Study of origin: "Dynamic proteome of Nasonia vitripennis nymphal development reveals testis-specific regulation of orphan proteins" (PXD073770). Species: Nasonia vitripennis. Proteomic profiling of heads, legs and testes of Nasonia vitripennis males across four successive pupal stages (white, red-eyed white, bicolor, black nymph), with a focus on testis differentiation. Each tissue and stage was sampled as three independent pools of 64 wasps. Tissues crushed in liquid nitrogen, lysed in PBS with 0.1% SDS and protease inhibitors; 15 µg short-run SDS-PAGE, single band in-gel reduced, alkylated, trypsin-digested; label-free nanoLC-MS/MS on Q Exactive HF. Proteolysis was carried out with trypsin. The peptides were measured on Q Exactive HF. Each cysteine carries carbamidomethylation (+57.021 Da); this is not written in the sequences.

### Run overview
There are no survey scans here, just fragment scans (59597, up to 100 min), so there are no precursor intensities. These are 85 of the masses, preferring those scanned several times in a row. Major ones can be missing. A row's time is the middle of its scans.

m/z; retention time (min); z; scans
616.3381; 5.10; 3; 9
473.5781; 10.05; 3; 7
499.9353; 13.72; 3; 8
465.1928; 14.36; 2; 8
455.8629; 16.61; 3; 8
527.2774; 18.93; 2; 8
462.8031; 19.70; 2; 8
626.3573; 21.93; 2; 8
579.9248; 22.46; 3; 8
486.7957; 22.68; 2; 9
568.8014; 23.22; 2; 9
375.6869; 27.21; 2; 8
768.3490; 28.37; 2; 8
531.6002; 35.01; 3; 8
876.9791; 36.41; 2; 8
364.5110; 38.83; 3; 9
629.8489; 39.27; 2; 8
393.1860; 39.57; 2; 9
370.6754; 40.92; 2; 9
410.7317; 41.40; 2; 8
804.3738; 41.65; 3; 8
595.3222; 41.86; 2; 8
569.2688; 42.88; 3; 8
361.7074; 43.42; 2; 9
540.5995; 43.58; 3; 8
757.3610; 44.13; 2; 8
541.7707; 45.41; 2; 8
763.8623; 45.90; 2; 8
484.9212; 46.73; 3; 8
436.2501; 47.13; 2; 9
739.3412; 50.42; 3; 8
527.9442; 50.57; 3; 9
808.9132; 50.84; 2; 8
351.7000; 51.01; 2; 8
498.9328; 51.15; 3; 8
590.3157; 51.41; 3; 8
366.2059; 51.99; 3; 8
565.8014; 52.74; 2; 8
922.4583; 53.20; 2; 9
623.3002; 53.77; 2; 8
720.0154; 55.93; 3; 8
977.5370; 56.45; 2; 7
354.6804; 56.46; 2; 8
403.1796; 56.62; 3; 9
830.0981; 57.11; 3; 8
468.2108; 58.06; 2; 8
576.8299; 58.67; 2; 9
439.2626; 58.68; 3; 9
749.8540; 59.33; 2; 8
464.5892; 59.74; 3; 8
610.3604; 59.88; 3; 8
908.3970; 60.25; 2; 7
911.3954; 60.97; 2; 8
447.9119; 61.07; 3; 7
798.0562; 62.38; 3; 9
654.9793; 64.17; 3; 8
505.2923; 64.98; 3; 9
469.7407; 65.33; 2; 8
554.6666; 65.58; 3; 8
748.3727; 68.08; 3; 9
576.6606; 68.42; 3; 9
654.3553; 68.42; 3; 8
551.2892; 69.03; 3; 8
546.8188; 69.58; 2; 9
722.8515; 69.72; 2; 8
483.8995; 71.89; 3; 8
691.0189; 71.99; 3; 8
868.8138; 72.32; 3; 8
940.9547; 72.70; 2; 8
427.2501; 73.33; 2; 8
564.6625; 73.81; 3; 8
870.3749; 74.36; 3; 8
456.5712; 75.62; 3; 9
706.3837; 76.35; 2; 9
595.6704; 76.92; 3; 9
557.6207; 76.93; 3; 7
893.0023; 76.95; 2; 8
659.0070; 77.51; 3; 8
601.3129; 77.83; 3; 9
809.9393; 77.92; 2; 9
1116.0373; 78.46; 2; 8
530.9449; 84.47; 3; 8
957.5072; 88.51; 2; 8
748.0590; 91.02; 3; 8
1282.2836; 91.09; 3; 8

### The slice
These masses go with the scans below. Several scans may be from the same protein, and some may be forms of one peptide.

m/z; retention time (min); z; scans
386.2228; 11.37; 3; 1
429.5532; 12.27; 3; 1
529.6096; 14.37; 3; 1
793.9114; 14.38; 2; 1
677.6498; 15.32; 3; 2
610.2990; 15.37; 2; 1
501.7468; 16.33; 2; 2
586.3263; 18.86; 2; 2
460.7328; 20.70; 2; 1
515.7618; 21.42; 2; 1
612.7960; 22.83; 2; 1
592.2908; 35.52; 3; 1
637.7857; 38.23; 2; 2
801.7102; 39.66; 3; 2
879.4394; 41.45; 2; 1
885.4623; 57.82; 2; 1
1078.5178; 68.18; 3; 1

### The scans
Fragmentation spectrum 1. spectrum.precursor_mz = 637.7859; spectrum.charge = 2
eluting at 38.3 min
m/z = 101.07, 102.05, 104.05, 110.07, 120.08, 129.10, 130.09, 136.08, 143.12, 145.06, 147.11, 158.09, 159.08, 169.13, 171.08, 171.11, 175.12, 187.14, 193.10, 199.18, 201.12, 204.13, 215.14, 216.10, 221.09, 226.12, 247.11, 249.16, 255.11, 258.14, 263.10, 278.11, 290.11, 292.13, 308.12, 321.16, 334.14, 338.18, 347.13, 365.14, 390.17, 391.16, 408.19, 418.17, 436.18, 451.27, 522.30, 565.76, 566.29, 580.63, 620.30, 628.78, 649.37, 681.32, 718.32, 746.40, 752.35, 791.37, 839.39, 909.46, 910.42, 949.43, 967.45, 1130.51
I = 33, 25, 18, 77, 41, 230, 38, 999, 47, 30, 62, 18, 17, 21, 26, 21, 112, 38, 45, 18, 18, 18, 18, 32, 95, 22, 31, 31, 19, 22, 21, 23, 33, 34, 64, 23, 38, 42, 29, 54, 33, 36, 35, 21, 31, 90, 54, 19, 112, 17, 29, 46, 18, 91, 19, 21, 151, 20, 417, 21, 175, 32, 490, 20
Explained peaks: 175.12 [y1 +R], 338.18 [y2 +Y], 451.27 [y3 +I], 566.29 [y4 +D], 681.32 [y5 +D], 752.35 [y6 +A], 839.39 [y7 +S], 910.42 [y8 +A], 967.45 [y9 +G], 1130.51 [y10 +Y], 565.76 [y10^2], 145.06 [b2 +SG], 308.12 [b3 +Y], 365.14 [b4 +G], 436.18 [b5 +A], 158.09 [y1-NH3], 321.16 [y2-NH3], 949.43 [y9-H2O], 290.11 [b3-H2O], 347.13 [b4-H2O], 418.17 [b5-H2O], 408.19 [a5], 628.78 [p-H2O^2], 159.08 [internal AS], 193.10 [internal GY-CO], 216.10 [internal GAS], 221.09 [internal GY], 278.11 [internal GYG], 292.13 [internal YGA], 136.08 [imm Y]
Match: SGYGASADDIYR - 0.99
Source protein: Uncharacterized protein (A0A7M6UDT2)

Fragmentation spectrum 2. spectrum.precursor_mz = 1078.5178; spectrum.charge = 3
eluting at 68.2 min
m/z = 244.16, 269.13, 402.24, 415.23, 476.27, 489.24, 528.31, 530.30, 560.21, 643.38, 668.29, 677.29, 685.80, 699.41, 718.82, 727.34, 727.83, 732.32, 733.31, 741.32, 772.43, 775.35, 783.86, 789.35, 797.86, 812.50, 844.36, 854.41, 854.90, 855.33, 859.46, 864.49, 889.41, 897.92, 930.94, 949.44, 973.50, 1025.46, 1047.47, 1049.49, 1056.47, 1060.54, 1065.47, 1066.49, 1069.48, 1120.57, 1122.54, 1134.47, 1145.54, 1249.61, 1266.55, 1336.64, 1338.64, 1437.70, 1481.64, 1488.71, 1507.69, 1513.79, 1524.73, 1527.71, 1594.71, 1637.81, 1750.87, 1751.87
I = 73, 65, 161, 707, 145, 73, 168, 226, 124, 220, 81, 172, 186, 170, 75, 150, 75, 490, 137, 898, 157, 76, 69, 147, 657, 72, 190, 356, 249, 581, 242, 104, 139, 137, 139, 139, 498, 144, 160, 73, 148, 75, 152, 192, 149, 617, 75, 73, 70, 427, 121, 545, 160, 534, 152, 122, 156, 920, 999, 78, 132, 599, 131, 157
Explained peaks: 402.24 [y3 +NIR], 530.30 [y4 +Q], 643.38 [y5 +L], 772.43 [y6 +E], 859.46 [y7 +S], 973.50 [y8 +N], 1120.57 [y9 +F], 1249.61 [y10 +E], 1336.64 [y11 +S], 1437.70 [y12 +T], 1524.73 [y13 +S], 1637.81 [y14 +L], 1750.87 [y15 +I], 560.21 [b5], 855.33 [b8 +SHA], 1065.47 [b10 +PL], 1266.55 [b12 +SN], 677.29 [b13^2 +S], 1481.64 [b14 +Q], 741.32 [b14^2], 1594.71 [b15 +I], 797.86 [b15^2], 854.41 [b16^2 +L], 897.92 [b17^2 +S], 1056.47 [b20^2 +TSE], 1507.69 [y13-NH3], 1047.47 [b10-H2O], 668.29 [b13-H2O^2], 732.32 [b14-H2O^2], 789.35 [b15-NH3^2], 889.41 [b17-NH3^2], 1751.87 [y15 13C]
Match: YGSHDSHAPLSNSQILSTSEFNSELQNIR at M+2 - 0.99
Source protein: Uncharacterized protein (A0A7M6UDT2)

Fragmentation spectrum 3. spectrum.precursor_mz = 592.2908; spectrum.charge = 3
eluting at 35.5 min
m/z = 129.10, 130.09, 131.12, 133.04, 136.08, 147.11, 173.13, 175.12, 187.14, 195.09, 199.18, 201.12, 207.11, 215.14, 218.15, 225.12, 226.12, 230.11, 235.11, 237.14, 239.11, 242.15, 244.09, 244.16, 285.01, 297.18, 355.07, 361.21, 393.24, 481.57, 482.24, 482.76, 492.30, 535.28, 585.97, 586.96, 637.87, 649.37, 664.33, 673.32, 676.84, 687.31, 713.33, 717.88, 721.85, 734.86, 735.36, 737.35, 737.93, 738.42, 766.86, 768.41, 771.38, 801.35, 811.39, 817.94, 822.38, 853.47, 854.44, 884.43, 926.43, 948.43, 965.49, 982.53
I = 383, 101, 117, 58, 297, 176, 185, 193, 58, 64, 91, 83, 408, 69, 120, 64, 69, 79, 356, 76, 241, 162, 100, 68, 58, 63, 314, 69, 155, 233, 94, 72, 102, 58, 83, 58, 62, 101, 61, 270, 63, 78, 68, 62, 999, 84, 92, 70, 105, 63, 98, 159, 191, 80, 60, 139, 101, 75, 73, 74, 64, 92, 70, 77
Explained peaks: 175.12 [y1 +R], 687.31 [y5], 801.35 [y6 +N], 948.43 [y7 +F], 766.86 [y12^2], 242.15 [b2 +IQ], 737.35 [y6-CH4SO], 884.43 [y7-CH4SO], 734.86 [y12-CH4SO^2], 822.38 [y13-NH3^2], 225.12 [b2-NH3], 535.28 [b9-H2O^2], 136.08 [imm Y], 735.36 [y12-CH4SO^2 13C]
Match: IQNEVNKFNTYTM[Oxidation]R at M+1 - 0.75; else something unlisted - 0.25
Source protein: Uncharacterized protein (A0A7M6UDT2), if the peptide is right

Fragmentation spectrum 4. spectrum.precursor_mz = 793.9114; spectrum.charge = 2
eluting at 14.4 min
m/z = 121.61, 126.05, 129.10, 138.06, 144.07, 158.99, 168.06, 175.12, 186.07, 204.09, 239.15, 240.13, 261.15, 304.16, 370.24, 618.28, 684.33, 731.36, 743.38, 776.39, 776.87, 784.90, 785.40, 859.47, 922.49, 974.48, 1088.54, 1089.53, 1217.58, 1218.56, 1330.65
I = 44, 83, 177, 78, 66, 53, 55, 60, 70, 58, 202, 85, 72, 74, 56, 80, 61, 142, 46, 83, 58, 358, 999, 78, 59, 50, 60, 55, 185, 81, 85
Explained peaks: 175.12 [y1 +R], 304.16 [y2 +E], 618.28 [y5 +NAE], 731.36 [y6 +I], 859.47 [y7 +K], 974.48 [y8 +D], 1088.54 [y9 +N], 1217.58 [y10 +E], 1330.65 [y11 +I], 370.24 [b3 +QKI], 239.15 [b2-H2O], 240.13 [b2-NH3], 784.90 [p-H2O^2], 785.40 [p-NH3^2]
Match: QKIENDKINAEER - 0.99
Source protein: Uncharacterized protein (A0A7M6UDT2)

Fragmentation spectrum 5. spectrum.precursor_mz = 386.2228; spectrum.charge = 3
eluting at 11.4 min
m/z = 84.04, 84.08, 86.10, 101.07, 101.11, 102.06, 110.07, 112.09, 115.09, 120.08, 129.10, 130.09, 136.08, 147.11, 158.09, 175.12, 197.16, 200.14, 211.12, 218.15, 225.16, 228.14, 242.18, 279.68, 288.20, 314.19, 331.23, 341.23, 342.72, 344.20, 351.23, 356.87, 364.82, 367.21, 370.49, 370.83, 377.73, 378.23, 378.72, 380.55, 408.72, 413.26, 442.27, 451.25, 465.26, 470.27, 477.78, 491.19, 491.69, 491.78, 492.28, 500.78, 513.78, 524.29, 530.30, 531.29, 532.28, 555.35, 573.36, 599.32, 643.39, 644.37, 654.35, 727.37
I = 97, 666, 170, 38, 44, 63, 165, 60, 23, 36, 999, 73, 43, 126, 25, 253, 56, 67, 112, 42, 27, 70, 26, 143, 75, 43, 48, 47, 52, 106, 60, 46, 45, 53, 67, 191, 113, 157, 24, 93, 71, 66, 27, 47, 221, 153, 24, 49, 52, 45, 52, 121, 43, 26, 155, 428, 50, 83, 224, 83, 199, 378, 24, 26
Explained peaks: 175.12 [y1 +R], 279.68 [y4^2 +QVR], 344.20 [y5^2 +E], 408.72 [y6^2 +E], 465.26 [y7^2 +I], 228.14 [b2 +AR], 341.23 [b3 +I], 470.27 [b4 +E], 599.32 [b5 +E], 727.37 [b6 +Q], 491.78 [b8^2 +VR], 158.09 [y1-NH3], 314.19 [y2-NH3], 413.26 [y3-NH3], 211.12 [b2-NH3], 380.55 [p-NH3^3], 84.04 [imm E-H2O], 86.10 [imm L/I], 101.07 [imm Q], 102.06 [imm E], 112.09 [imm R-NH3], 492.28 [b8^2 13C]
Match: ARIEEQVRR - 0.99
Source protein: Uncharacterized protein (A0A7M6UDT2)

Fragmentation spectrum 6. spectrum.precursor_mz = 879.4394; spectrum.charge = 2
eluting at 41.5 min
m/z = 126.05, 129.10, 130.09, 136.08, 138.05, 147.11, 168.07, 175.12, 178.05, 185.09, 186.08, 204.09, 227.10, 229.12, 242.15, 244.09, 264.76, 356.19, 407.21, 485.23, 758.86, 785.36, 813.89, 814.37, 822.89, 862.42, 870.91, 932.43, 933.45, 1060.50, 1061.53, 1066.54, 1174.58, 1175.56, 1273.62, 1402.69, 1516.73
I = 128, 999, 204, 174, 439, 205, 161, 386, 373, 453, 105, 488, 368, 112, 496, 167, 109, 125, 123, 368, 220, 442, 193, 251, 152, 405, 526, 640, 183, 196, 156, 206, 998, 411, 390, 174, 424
Explained peaks: 175.12 [y1 +R], 407.21 [y3 +TM], 785.36 [y6 +NTY], 932.43 [y7 +F], 1174.58 [y9 +NK], 1273.62 [y10 +V], 1402.69 [y11 +E], 1516.73 [y12 +N], 758.86 [y12^2], 822.89 [y13^2 +Q], 242.15 [b2 +IQ], 356.19 [b3 +N], 485.23 [b4 +E], 813.89 [y13-H2O^2], 870.91 [p-NH3^2], 229.12 [internal EV], 244.09 [internal NE], 136.08 [imm Y]
Match: IQNEVNKFNTYTMR - 0.99
Source protein: Uncharacterized protein (A0A7M6UDT2)

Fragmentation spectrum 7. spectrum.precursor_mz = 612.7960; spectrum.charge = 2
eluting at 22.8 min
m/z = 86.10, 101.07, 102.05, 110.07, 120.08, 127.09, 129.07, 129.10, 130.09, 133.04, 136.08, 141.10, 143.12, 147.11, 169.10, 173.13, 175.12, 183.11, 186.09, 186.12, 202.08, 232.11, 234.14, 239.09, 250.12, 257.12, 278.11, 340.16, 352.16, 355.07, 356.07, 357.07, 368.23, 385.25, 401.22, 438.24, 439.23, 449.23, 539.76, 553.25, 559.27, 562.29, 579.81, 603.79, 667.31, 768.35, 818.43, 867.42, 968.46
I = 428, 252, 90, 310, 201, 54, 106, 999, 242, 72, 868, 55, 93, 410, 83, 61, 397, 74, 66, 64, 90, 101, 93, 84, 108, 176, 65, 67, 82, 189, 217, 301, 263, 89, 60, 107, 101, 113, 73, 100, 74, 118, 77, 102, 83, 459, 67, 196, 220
Explained peaks: 147.11 [y1 +K], 234.14 [y2 +S], 438.24 [y4 +GF], 553.25 [y5 +N[Deamidated]], 667.31 [y6 +N], 768.35 [y7 +T], 867.42 [y8 +V], 968.46 [y9 +T], 129.07 [b2 +AG], 257.12 [b3 +Q], 129.10 [y1-H2O], 130.09 [y1-NH3], 539.76 [y10-H2O^2], 340.16 [b4-H2O], 439.23 [b5-H2O], 101.07 [a2], 603.79 [p-H2O^2], 120.08 [imm F]
Match: AGQTVTNN[Deamidated]GFSK - 0.95
Source protein: Uncharacterized protein (A0A7M6UDT2)

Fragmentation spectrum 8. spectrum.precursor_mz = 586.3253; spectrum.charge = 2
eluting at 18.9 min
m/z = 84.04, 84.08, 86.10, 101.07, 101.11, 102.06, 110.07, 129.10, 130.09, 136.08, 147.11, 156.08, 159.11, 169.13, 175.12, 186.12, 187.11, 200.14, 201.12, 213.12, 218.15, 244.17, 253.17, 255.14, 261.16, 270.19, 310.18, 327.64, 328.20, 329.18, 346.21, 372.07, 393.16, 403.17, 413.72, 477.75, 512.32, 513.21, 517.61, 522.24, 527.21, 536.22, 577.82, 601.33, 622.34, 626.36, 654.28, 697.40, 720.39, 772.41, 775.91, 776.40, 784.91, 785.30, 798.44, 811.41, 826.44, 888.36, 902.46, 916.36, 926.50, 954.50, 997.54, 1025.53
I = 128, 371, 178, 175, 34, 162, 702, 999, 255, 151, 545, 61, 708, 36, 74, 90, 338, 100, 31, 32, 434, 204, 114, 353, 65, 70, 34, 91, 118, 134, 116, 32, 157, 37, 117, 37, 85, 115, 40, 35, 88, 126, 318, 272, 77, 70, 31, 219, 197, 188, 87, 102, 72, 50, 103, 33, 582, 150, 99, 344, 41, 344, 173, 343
Explained peaks: 147.11 [y1 +K], 218.15 [y2 +A], 346.21 [y3 +Q], 902.46 [y8], 270.19 [b2 +IR], 512.32 [b4 +LE], 626.36 [b5 +N], 697.40 [b6 +A], 826.44 [b7 +E], 413.72 [b7^2], 954.50 [b8 +Q], 477.75 [b8^2], 1025.53 [b9 +A], 129.10 [y1-H2O], 130.09 [y1-NH3], 200.14 [y2-H2O], 201.12 [y2-NH3], 328.20 [y3-H2O], 329.18 [y3-NH3], 253.17 [b2-NH3], 798.44 [a7], 997.54 [a9], 577.82 [p-NH3^2], 84.04 [imm E-H2O], 84.08 [imm K-NH3], 86.10 [imm L/I], 101.07 [imm Q], 101.11 [imm K], 102.06 [imm E]
Match: IRLENAEQAK - 0.99
Source protein: Uncharacterized protein (A0A7M6UDT2)

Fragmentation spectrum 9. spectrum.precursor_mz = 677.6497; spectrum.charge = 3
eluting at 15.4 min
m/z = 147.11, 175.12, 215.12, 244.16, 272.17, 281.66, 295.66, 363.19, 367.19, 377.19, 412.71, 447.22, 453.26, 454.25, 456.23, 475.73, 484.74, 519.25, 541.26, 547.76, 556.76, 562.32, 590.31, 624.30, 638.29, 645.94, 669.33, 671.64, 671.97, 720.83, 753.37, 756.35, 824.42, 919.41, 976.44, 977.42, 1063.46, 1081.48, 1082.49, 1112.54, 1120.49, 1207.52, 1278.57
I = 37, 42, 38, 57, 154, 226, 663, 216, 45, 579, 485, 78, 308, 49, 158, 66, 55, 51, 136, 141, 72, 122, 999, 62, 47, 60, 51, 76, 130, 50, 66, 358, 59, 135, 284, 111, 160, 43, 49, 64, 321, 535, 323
Explained peaks: 147.11 [y1 +K], 367.19 [y3 +GY], 541.26 [y5 +SS], 669.33 [y6 +Q], 756.35 [y7 +S], 919.41 [y8 +Y], 976.44 [y9 +G], 1063.46 [y10 +S], 1120.49 [y11 +G], 1207.52 [y12 +S], 1278.57 [y13 +A], 453.26 [b4], 590.31 [b5 +H], 295.66 [b5^2], 753.37 [b6 +Y], 377.19 [b6^2], 824.42 [b7 +A], 412.71 [b7^2], 456.23 [b8^2 +S], 484.74 [b9^2 +G], 556.76 [b11^2 +SG], 638.29 [b12^2 +Y], 447.22 [b8-H2O^2], 475.73 [b9-H2O^2], 519.25 [b10-H2O^2], 547.76 [b11-H2O^2], 562.32 [a5], 671.64 [p-H2O^3], 671.97 [p-NH3^3]
Match: RPAQHYASGSGYSQSSGYK - 0.99
Source protein: Uncharacterized protein (A0A7M6UDT2)

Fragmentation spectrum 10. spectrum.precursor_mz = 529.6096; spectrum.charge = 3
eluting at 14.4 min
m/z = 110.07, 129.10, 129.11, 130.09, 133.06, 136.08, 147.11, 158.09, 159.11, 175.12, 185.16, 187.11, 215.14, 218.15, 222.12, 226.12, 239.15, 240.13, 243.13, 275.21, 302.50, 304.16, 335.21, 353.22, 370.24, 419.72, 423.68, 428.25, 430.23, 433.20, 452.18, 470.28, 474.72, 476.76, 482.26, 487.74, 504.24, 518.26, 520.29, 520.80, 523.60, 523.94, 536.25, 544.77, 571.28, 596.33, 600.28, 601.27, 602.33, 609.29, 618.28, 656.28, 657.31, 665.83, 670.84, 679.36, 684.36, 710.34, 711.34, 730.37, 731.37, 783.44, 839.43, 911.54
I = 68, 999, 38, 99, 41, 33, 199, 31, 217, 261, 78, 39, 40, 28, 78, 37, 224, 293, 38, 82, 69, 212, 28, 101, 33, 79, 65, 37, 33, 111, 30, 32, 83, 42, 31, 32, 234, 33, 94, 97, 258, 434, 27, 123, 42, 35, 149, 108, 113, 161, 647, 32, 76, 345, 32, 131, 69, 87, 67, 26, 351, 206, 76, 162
Same neutral mass as scan 4, at another charge and at about the same time. Shared peaks include that scan's b3, y1, y2, y5 and y6.
Explained peaks: 175.12 [y1 +R], 304.16 [y2 +E], 433.20 [y3 +E], 504.24 [y4 +A], 618.28 [y5 +N], 731.37 [y6 +I], 430.23 [y7^2 +K], 487.74 [y8^2 +D], 544.77 [y9^2 +N], 609.29 [y10^2 +E], 665.83 [y11^2 +I], 370.24 [b3 +QKI], 158.09 [y1-NH3], 536.25 [y9-NH3^2], 657.31 [y11-NH3^2], 239.15 [b2-H2O], 240.13 [b2-NH3], 353.22 [b3-NH3], 482.26 [b4-NH3], 710.34 [b6-H2O], 419.72 [b7-H2O^2], 523.60 [p-H2O^3], 523.94 [p-NH3^3], 215.14 [internal IE-CO], 243.13 [internal IE], 129.11 [imm R]
Match: QKIENDKINAEER - 0.99
Source protein: Uncharacterized protein (A0A7M6UDT2)

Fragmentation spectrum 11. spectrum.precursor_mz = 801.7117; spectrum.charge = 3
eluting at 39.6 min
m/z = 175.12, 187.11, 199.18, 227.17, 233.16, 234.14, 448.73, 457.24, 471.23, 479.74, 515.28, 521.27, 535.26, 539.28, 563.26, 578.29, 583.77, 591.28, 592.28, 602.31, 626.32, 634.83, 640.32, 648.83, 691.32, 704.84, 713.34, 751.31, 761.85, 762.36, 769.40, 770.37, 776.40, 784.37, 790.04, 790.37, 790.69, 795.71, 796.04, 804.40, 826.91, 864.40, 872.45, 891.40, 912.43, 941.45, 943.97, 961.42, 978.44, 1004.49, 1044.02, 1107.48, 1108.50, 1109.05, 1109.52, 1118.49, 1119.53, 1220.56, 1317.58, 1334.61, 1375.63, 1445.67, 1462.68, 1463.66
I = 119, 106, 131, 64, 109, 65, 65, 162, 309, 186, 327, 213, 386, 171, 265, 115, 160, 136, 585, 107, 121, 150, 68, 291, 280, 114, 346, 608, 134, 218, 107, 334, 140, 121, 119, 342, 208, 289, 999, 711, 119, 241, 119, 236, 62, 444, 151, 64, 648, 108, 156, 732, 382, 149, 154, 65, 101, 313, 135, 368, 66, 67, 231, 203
Explained peaks: 175.12 [y1 +R], 591.28 [y5], 751.31 [y6 +C], 864.40 [y7 +I], 978.44 [y8 +N], 1107.48 [y9 +E], 1220.56 [y10 +L], 1334.61 [y11 +N], 1462.68 [y12 +Q], 563.26 [b4], 691.32 [b5 +Q], 804.40 [b6 +L], 941.45 [b7 +H], 471.23 [b7^2], 535.26 [b8^2 +Q], 592.28 [b9^2 +N], 648.83 [b10^2 +L], 713.34 [b11^2 +E], 770.37 [b12^2 +N], 826.91 [b13^2 +I], 961.42 [y8-NH3], 1317.58 [y11-NH3], 912.43 [y15-NH3^2], 583.77 [b9-NH3^2], 640.32 [b10-NH3^2], 704.84 [b11-NH3^2], 761.85 [b12-NH3^2], 776.40 [a6], 795.71 [p-H2O^3], 796.04 [p-NH3^3]
Match: QRYDQLHQNLENICNQSSR - 0.99
Source protein: Uncharacterized protein (A0A7M6UDT2)

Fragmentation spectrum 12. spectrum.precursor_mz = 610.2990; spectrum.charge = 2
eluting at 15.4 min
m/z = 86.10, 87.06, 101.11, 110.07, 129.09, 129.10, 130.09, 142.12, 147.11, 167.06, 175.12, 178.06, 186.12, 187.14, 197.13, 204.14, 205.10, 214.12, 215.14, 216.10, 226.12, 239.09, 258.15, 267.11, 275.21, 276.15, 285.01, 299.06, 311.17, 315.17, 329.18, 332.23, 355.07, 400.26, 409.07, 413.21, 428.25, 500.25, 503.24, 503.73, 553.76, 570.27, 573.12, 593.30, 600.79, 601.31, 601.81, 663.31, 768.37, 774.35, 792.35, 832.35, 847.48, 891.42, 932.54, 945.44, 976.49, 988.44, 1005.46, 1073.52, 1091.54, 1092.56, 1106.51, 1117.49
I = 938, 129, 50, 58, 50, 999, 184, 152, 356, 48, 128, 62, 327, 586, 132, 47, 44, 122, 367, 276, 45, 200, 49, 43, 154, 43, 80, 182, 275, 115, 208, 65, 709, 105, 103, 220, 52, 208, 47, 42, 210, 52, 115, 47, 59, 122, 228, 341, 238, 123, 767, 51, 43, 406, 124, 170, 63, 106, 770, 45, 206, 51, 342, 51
Explained peaks: 147.11 [y1 +K], 276.15 [y2 +E], 413.21 [y3 +H], 500.25 [y4 +S], 663.31 [y5 +Y], 792.35 [y6 +E], 891.42 [y7 +V], 1005.46 [y8 +N], 503.24 [y8^2], 1106.51 [y9 +T], 553.76 [y9^2], 215.14 [b2 +IT], 329.18 [b3 +N], 428.25 [b4 +V], 129.10 [y1-H2O], 130.09 [y1-NH3], 258.15 [y2-H2O], 774.35 [y6-H2O], 988.44 [y8-NH3], 197.13 [b2-H2O], 311.17 [b3-H2O], 187.14 [a2], 400.26 [a4], 186.12 [internal NV-CO], 214.12 [internal NV], 216.10 [internal TN], 267.11 [internal HE], 315.17 [internal TNV], 86.10 [imm L/I], 87.06 [imm N], 101.11 [imm K], 110.07 [imm H]
Match: ITNVEYSHEK - 0.99
Source protein: Uncharacterized protein (A0A7M6UDT2)
Apparently also in the isolation window: KDECEGLLKK, charge 2, m/z 610.32; its peaks: 275.21 [y2], 832.35 [b7], 945.44 [b8], 1073.52 [b9], 1091.54 [y9]

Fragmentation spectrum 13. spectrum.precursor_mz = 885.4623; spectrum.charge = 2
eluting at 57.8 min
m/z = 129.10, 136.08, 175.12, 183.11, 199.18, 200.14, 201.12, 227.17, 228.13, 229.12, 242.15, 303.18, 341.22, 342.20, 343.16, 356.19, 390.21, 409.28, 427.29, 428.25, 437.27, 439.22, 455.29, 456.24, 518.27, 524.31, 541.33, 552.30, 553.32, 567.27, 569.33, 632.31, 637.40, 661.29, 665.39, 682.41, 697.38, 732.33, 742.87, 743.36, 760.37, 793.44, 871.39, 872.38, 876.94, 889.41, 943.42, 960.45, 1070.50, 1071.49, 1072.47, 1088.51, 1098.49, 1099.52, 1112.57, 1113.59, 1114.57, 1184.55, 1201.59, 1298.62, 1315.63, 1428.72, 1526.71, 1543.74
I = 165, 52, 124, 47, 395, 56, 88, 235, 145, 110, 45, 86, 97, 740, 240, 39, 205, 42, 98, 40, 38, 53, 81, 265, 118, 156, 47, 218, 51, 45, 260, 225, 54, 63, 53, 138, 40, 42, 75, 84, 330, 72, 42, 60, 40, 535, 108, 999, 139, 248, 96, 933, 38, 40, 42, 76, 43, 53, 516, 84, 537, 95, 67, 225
Explained peaks: 175.12 [y1 +R], 303.18 [y2 +Q], 390.21 [y3 +S], 518.27 [y4 +Q], 632.31 [y5 +N], 760.37 [y6 +Q], 889.41 [y7 +E], 960.45 [y8 +A], 1088.51 [y9 +Q], 1201.59 [y10 +L], 1315.63 [y11 +N], 1428.72 [y12 +L], 1543.74 [y13 +D], 227.17 [b2 +LI], 342.20 [b3 +D], 455.29 [b4 +L], 569.33 [b5 +N], 682.41 [b6 +L], 871.39 [y7-H2O], 872.38 [y7-NH3], 943.42 [y8-NH3], 1070.50 [y9-H2O], 1071.49 [y9-NH3], 1184.55 [y10-NH3], 1298.62 [y11-NH3], 1526.71 [y13-NH3], 437.27 [b4-H2O], 552.30 [b5-NH3], 665.39 [b6-NH3], 793.44 [b7-NH3], 199.18 [a2], 427.29 [a4], 541.33 [a5], 876.94 [p-NH3^2], 200.14 [internal LN-CO], 201.12 [internal ID-CO], 228.13 [internal LN], 229.12 [internal ID], 242.15 [internal LQ], 341.22 [internal LNL], 343.16 [internal DLN], 356.19 [internal NLQ], 456.24 [internal IDLN]
Match: LIDLNLQAEQNQSQR - 0.99
Source protein: Uncharacterized protein (A0A7M6UDT2)

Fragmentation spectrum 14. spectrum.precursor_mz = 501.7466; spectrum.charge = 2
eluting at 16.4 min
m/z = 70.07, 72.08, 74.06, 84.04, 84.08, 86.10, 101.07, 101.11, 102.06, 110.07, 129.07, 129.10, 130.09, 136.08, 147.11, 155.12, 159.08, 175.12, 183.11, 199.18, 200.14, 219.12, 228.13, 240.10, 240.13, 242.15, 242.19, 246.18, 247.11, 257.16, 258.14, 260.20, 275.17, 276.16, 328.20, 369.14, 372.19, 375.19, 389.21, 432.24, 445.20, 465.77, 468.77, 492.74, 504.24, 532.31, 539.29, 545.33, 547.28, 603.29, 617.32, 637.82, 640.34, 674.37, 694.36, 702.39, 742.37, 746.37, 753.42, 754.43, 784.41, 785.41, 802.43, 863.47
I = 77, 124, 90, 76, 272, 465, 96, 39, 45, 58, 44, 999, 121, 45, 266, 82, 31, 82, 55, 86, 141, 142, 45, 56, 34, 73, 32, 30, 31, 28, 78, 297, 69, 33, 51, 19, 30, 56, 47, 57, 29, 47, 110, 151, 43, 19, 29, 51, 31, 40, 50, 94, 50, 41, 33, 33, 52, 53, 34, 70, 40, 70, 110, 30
Explained peaks: 175.12 [y1 +R], 375.19 [y3 +AE], 504.24 [y4 +E], 617.32 [y5 +L], 746.37 [y6 +E], 240.10 [b2-NH3], 369.14 [b3-NH3], 101.07 [a1], 492.74 [p-H2O^2], 84.04 [imm E-H2O], 86.10 [imm L/I], 102.06 [imm E]
Match: QQELEAER - 0.90
Source protein: Uncharacterized protein (A0A7M6UDT2)

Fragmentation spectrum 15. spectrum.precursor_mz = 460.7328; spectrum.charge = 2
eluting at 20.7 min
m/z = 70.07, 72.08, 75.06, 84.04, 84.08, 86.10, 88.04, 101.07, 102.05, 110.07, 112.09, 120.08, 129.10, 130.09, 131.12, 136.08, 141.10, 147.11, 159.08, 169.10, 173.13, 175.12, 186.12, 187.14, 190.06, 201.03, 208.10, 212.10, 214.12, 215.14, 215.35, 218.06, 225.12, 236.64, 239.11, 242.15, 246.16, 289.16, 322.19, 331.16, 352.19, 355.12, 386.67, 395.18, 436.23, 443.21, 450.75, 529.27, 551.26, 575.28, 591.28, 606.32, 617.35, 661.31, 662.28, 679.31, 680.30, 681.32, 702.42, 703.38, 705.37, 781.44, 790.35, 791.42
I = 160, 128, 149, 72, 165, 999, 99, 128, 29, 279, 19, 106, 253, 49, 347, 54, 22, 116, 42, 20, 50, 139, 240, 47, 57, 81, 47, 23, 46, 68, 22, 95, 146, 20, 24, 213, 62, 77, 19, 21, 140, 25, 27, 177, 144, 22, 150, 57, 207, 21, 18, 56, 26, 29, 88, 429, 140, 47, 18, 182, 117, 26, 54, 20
Explained peaks: 175.12 [y1 +R], 289.16 [y2 +N], 436.23 [y3 +F], 551.26 [y4 +D], 679.31 [y5 +Q], 242.15 [b2 +LQ], 661.31 [y5-H2O], 662.28 [y5-NH3], 331.16 [y5-H2O^2], 790.35 [y6-NH3], 395.18 [y6-H2O^2], 225.12 [b2-NH3], 84.04 [imm Q-NH3], 86.10 [imm L/I], 88.04 [imm D], 101.07 [imm Q], 112.09 [imm R-NH3], 120.08 [imm F]
Match: LQQDFNR - 0.99
Source protein: Uncharacterized protein (A0A7M6UDT2)

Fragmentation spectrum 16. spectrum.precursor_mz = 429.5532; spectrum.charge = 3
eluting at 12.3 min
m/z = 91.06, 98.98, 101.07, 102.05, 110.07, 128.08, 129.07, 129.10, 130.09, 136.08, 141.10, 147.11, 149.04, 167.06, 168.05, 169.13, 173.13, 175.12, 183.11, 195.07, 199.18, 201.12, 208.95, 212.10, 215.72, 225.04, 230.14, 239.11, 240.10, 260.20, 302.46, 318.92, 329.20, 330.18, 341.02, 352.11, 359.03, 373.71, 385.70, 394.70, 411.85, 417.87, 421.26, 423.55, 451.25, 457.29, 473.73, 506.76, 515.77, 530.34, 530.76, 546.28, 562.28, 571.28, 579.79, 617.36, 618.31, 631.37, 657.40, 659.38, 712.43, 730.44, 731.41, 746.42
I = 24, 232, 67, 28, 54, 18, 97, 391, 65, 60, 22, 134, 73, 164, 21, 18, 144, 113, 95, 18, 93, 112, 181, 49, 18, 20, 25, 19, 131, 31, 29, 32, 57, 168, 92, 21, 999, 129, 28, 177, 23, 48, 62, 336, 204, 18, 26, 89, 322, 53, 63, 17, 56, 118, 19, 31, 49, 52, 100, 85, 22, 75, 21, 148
Explained peaks: 175.12 [y1 +R], 230.14 [y3^2 +RQ], 330.18 [y5^2 +AE], 394.70 [y6^2 +E], 451.25 [y7^2 +L], 515.77 [y8^2 +E], 579.79 [y9^2 +Q], 385.70 [y6-H2O^2], 506.76 [y8-H2O^2], 571.28 [y9-NH3^2], 239.11 [b2-H2O], 240.10 [b2-NH3], 101.07 [a1], 423.55 [p-H2O^3], 102.05 [imm E]
Match: QQELEAERQR - 0.99
Source protein: Uncharacterized protein (A0A7M6UDT2)

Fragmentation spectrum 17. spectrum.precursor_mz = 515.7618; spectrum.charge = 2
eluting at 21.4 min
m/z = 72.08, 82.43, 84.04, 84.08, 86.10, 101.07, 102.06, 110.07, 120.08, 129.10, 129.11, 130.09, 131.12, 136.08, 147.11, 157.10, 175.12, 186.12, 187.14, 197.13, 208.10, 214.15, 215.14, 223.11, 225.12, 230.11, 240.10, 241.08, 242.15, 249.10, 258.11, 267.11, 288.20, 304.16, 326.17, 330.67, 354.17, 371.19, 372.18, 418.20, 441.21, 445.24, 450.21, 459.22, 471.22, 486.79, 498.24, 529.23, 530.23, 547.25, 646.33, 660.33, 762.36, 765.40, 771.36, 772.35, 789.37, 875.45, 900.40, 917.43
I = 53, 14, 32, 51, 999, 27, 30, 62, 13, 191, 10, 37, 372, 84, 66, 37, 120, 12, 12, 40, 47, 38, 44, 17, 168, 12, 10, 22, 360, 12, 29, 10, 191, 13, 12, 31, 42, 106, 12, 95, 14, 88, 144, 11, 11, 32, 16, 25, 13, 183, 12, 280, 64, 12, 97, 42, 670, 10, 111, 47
Explained peaks: 175.12 [y1 +R], 304.16 [y2 +E], 418.20 [y3 +N], 547.25 [y4 +E], 660.33 [y5 +I], 330.67 [y5^2], 789.37 [y6 +E], 917.43 [y7 +Q], 459.22 [y7^2], 242.15 [b2 +LQ], 371.19 [b3 +E], 529.23 [y4-H2O], 771.36 [y6-H2O], 900.40 [y7-NH3], 450.21 [y7-H2O^2], 225.12 [b2-NH3], 354.17 [b3-NH3], 214.15 [a2], 230.11 [internal QE-CO], 240.10 [internal QE-H2O], 258.11 [internal QE], 84.04 [imm E-H2O], 86.10 [imm L/I], 101.07 [imm Q], 102.06 [imm E], 129.11 [imm R]
Match: LQEIENER - 0.99
Source protein: Uncharacterized protein (A0A7M6UDT2)

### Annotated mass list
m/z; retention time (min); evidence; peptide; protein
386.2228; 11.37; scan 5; ARIEEQVRR; Uncharacterized protein (A0A7M6UDT2)
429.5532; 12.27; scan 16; QQELEAERQR; Uncharacterized protein (A0A7M6UDT2)
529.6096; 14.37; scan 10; QKIENDKINAEER; Uncharacterized protein (A0A7M6UDT2)
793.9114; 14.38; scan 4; QKIENDKINAEER; Uncharacterized protein (A0A7M6UDT2)
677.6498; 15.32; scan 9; RPAQHYASGSGYSQSSGYK; Uncharacterized protein (A0A7M6UDT2)
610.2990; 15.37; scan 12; ITNVEYSHEK; Uncharacterized protein (A0A7M6UDT2)
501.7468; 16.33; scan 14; QQELEAER; Uncharacterized protein (A0A7M6UDT2)
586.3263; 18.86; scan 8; IRLENAEQAK; Uncharacterized protein (A0A7M6UDT2)
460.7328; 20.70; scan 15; LQQDFNR; Uncharacterized protein (A0A7M6UDT2)
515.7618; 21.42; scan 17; LQEIENER; Uncharacterized protein (A0A7M6UDT2)
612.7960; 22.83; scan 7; AGQTVTNN[Deamidated]GFSK; Uncharacterized protein (A0A7M6UDT2)
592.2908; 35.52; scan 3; IQNEVNKFNTYTM[Oxidation]R at M+1 (uncertain); Uncharacterized protein (A0A7M6UDT2), if the peptide is right
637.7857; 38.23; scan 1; SGYGASADDIYR; Uncharacterized protein (A0A7M6UDT2)
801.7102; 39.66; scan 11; QRYDQLHQNLENICNQSSR; Uncharacterized protein (A0A7M6UDT2)
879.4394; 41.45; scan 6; IQNEVNKFNTYTMR; Uncharacterized protein (A0A7M6UDT2)
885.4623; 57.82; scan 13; LIDLNLQAEQNQSQR; Uncharacterized protein (A0A7M6UDT2)
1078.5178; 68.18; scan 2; YGSHDSHAPLSNSQILSTSEFNSELQNIR at M+2; Uncharacterized protein (A0A7M6UDT2)

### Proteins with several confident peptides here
- Scans 1, 2, 4, 5, 6, 7, 8, 9, 10, 11, 12, 13, 14, 15, 16 and 17: 15 peptides of Uncharacterized protein (A0A7M6UDT2). These scans cover residues 108-119, 127-155, 317-331, 350-358, 370-387, 400-409, 435-447, 563-583, 598-616, 680-689 and 700-730 of its 770 residues. Scan 3 may belong here too.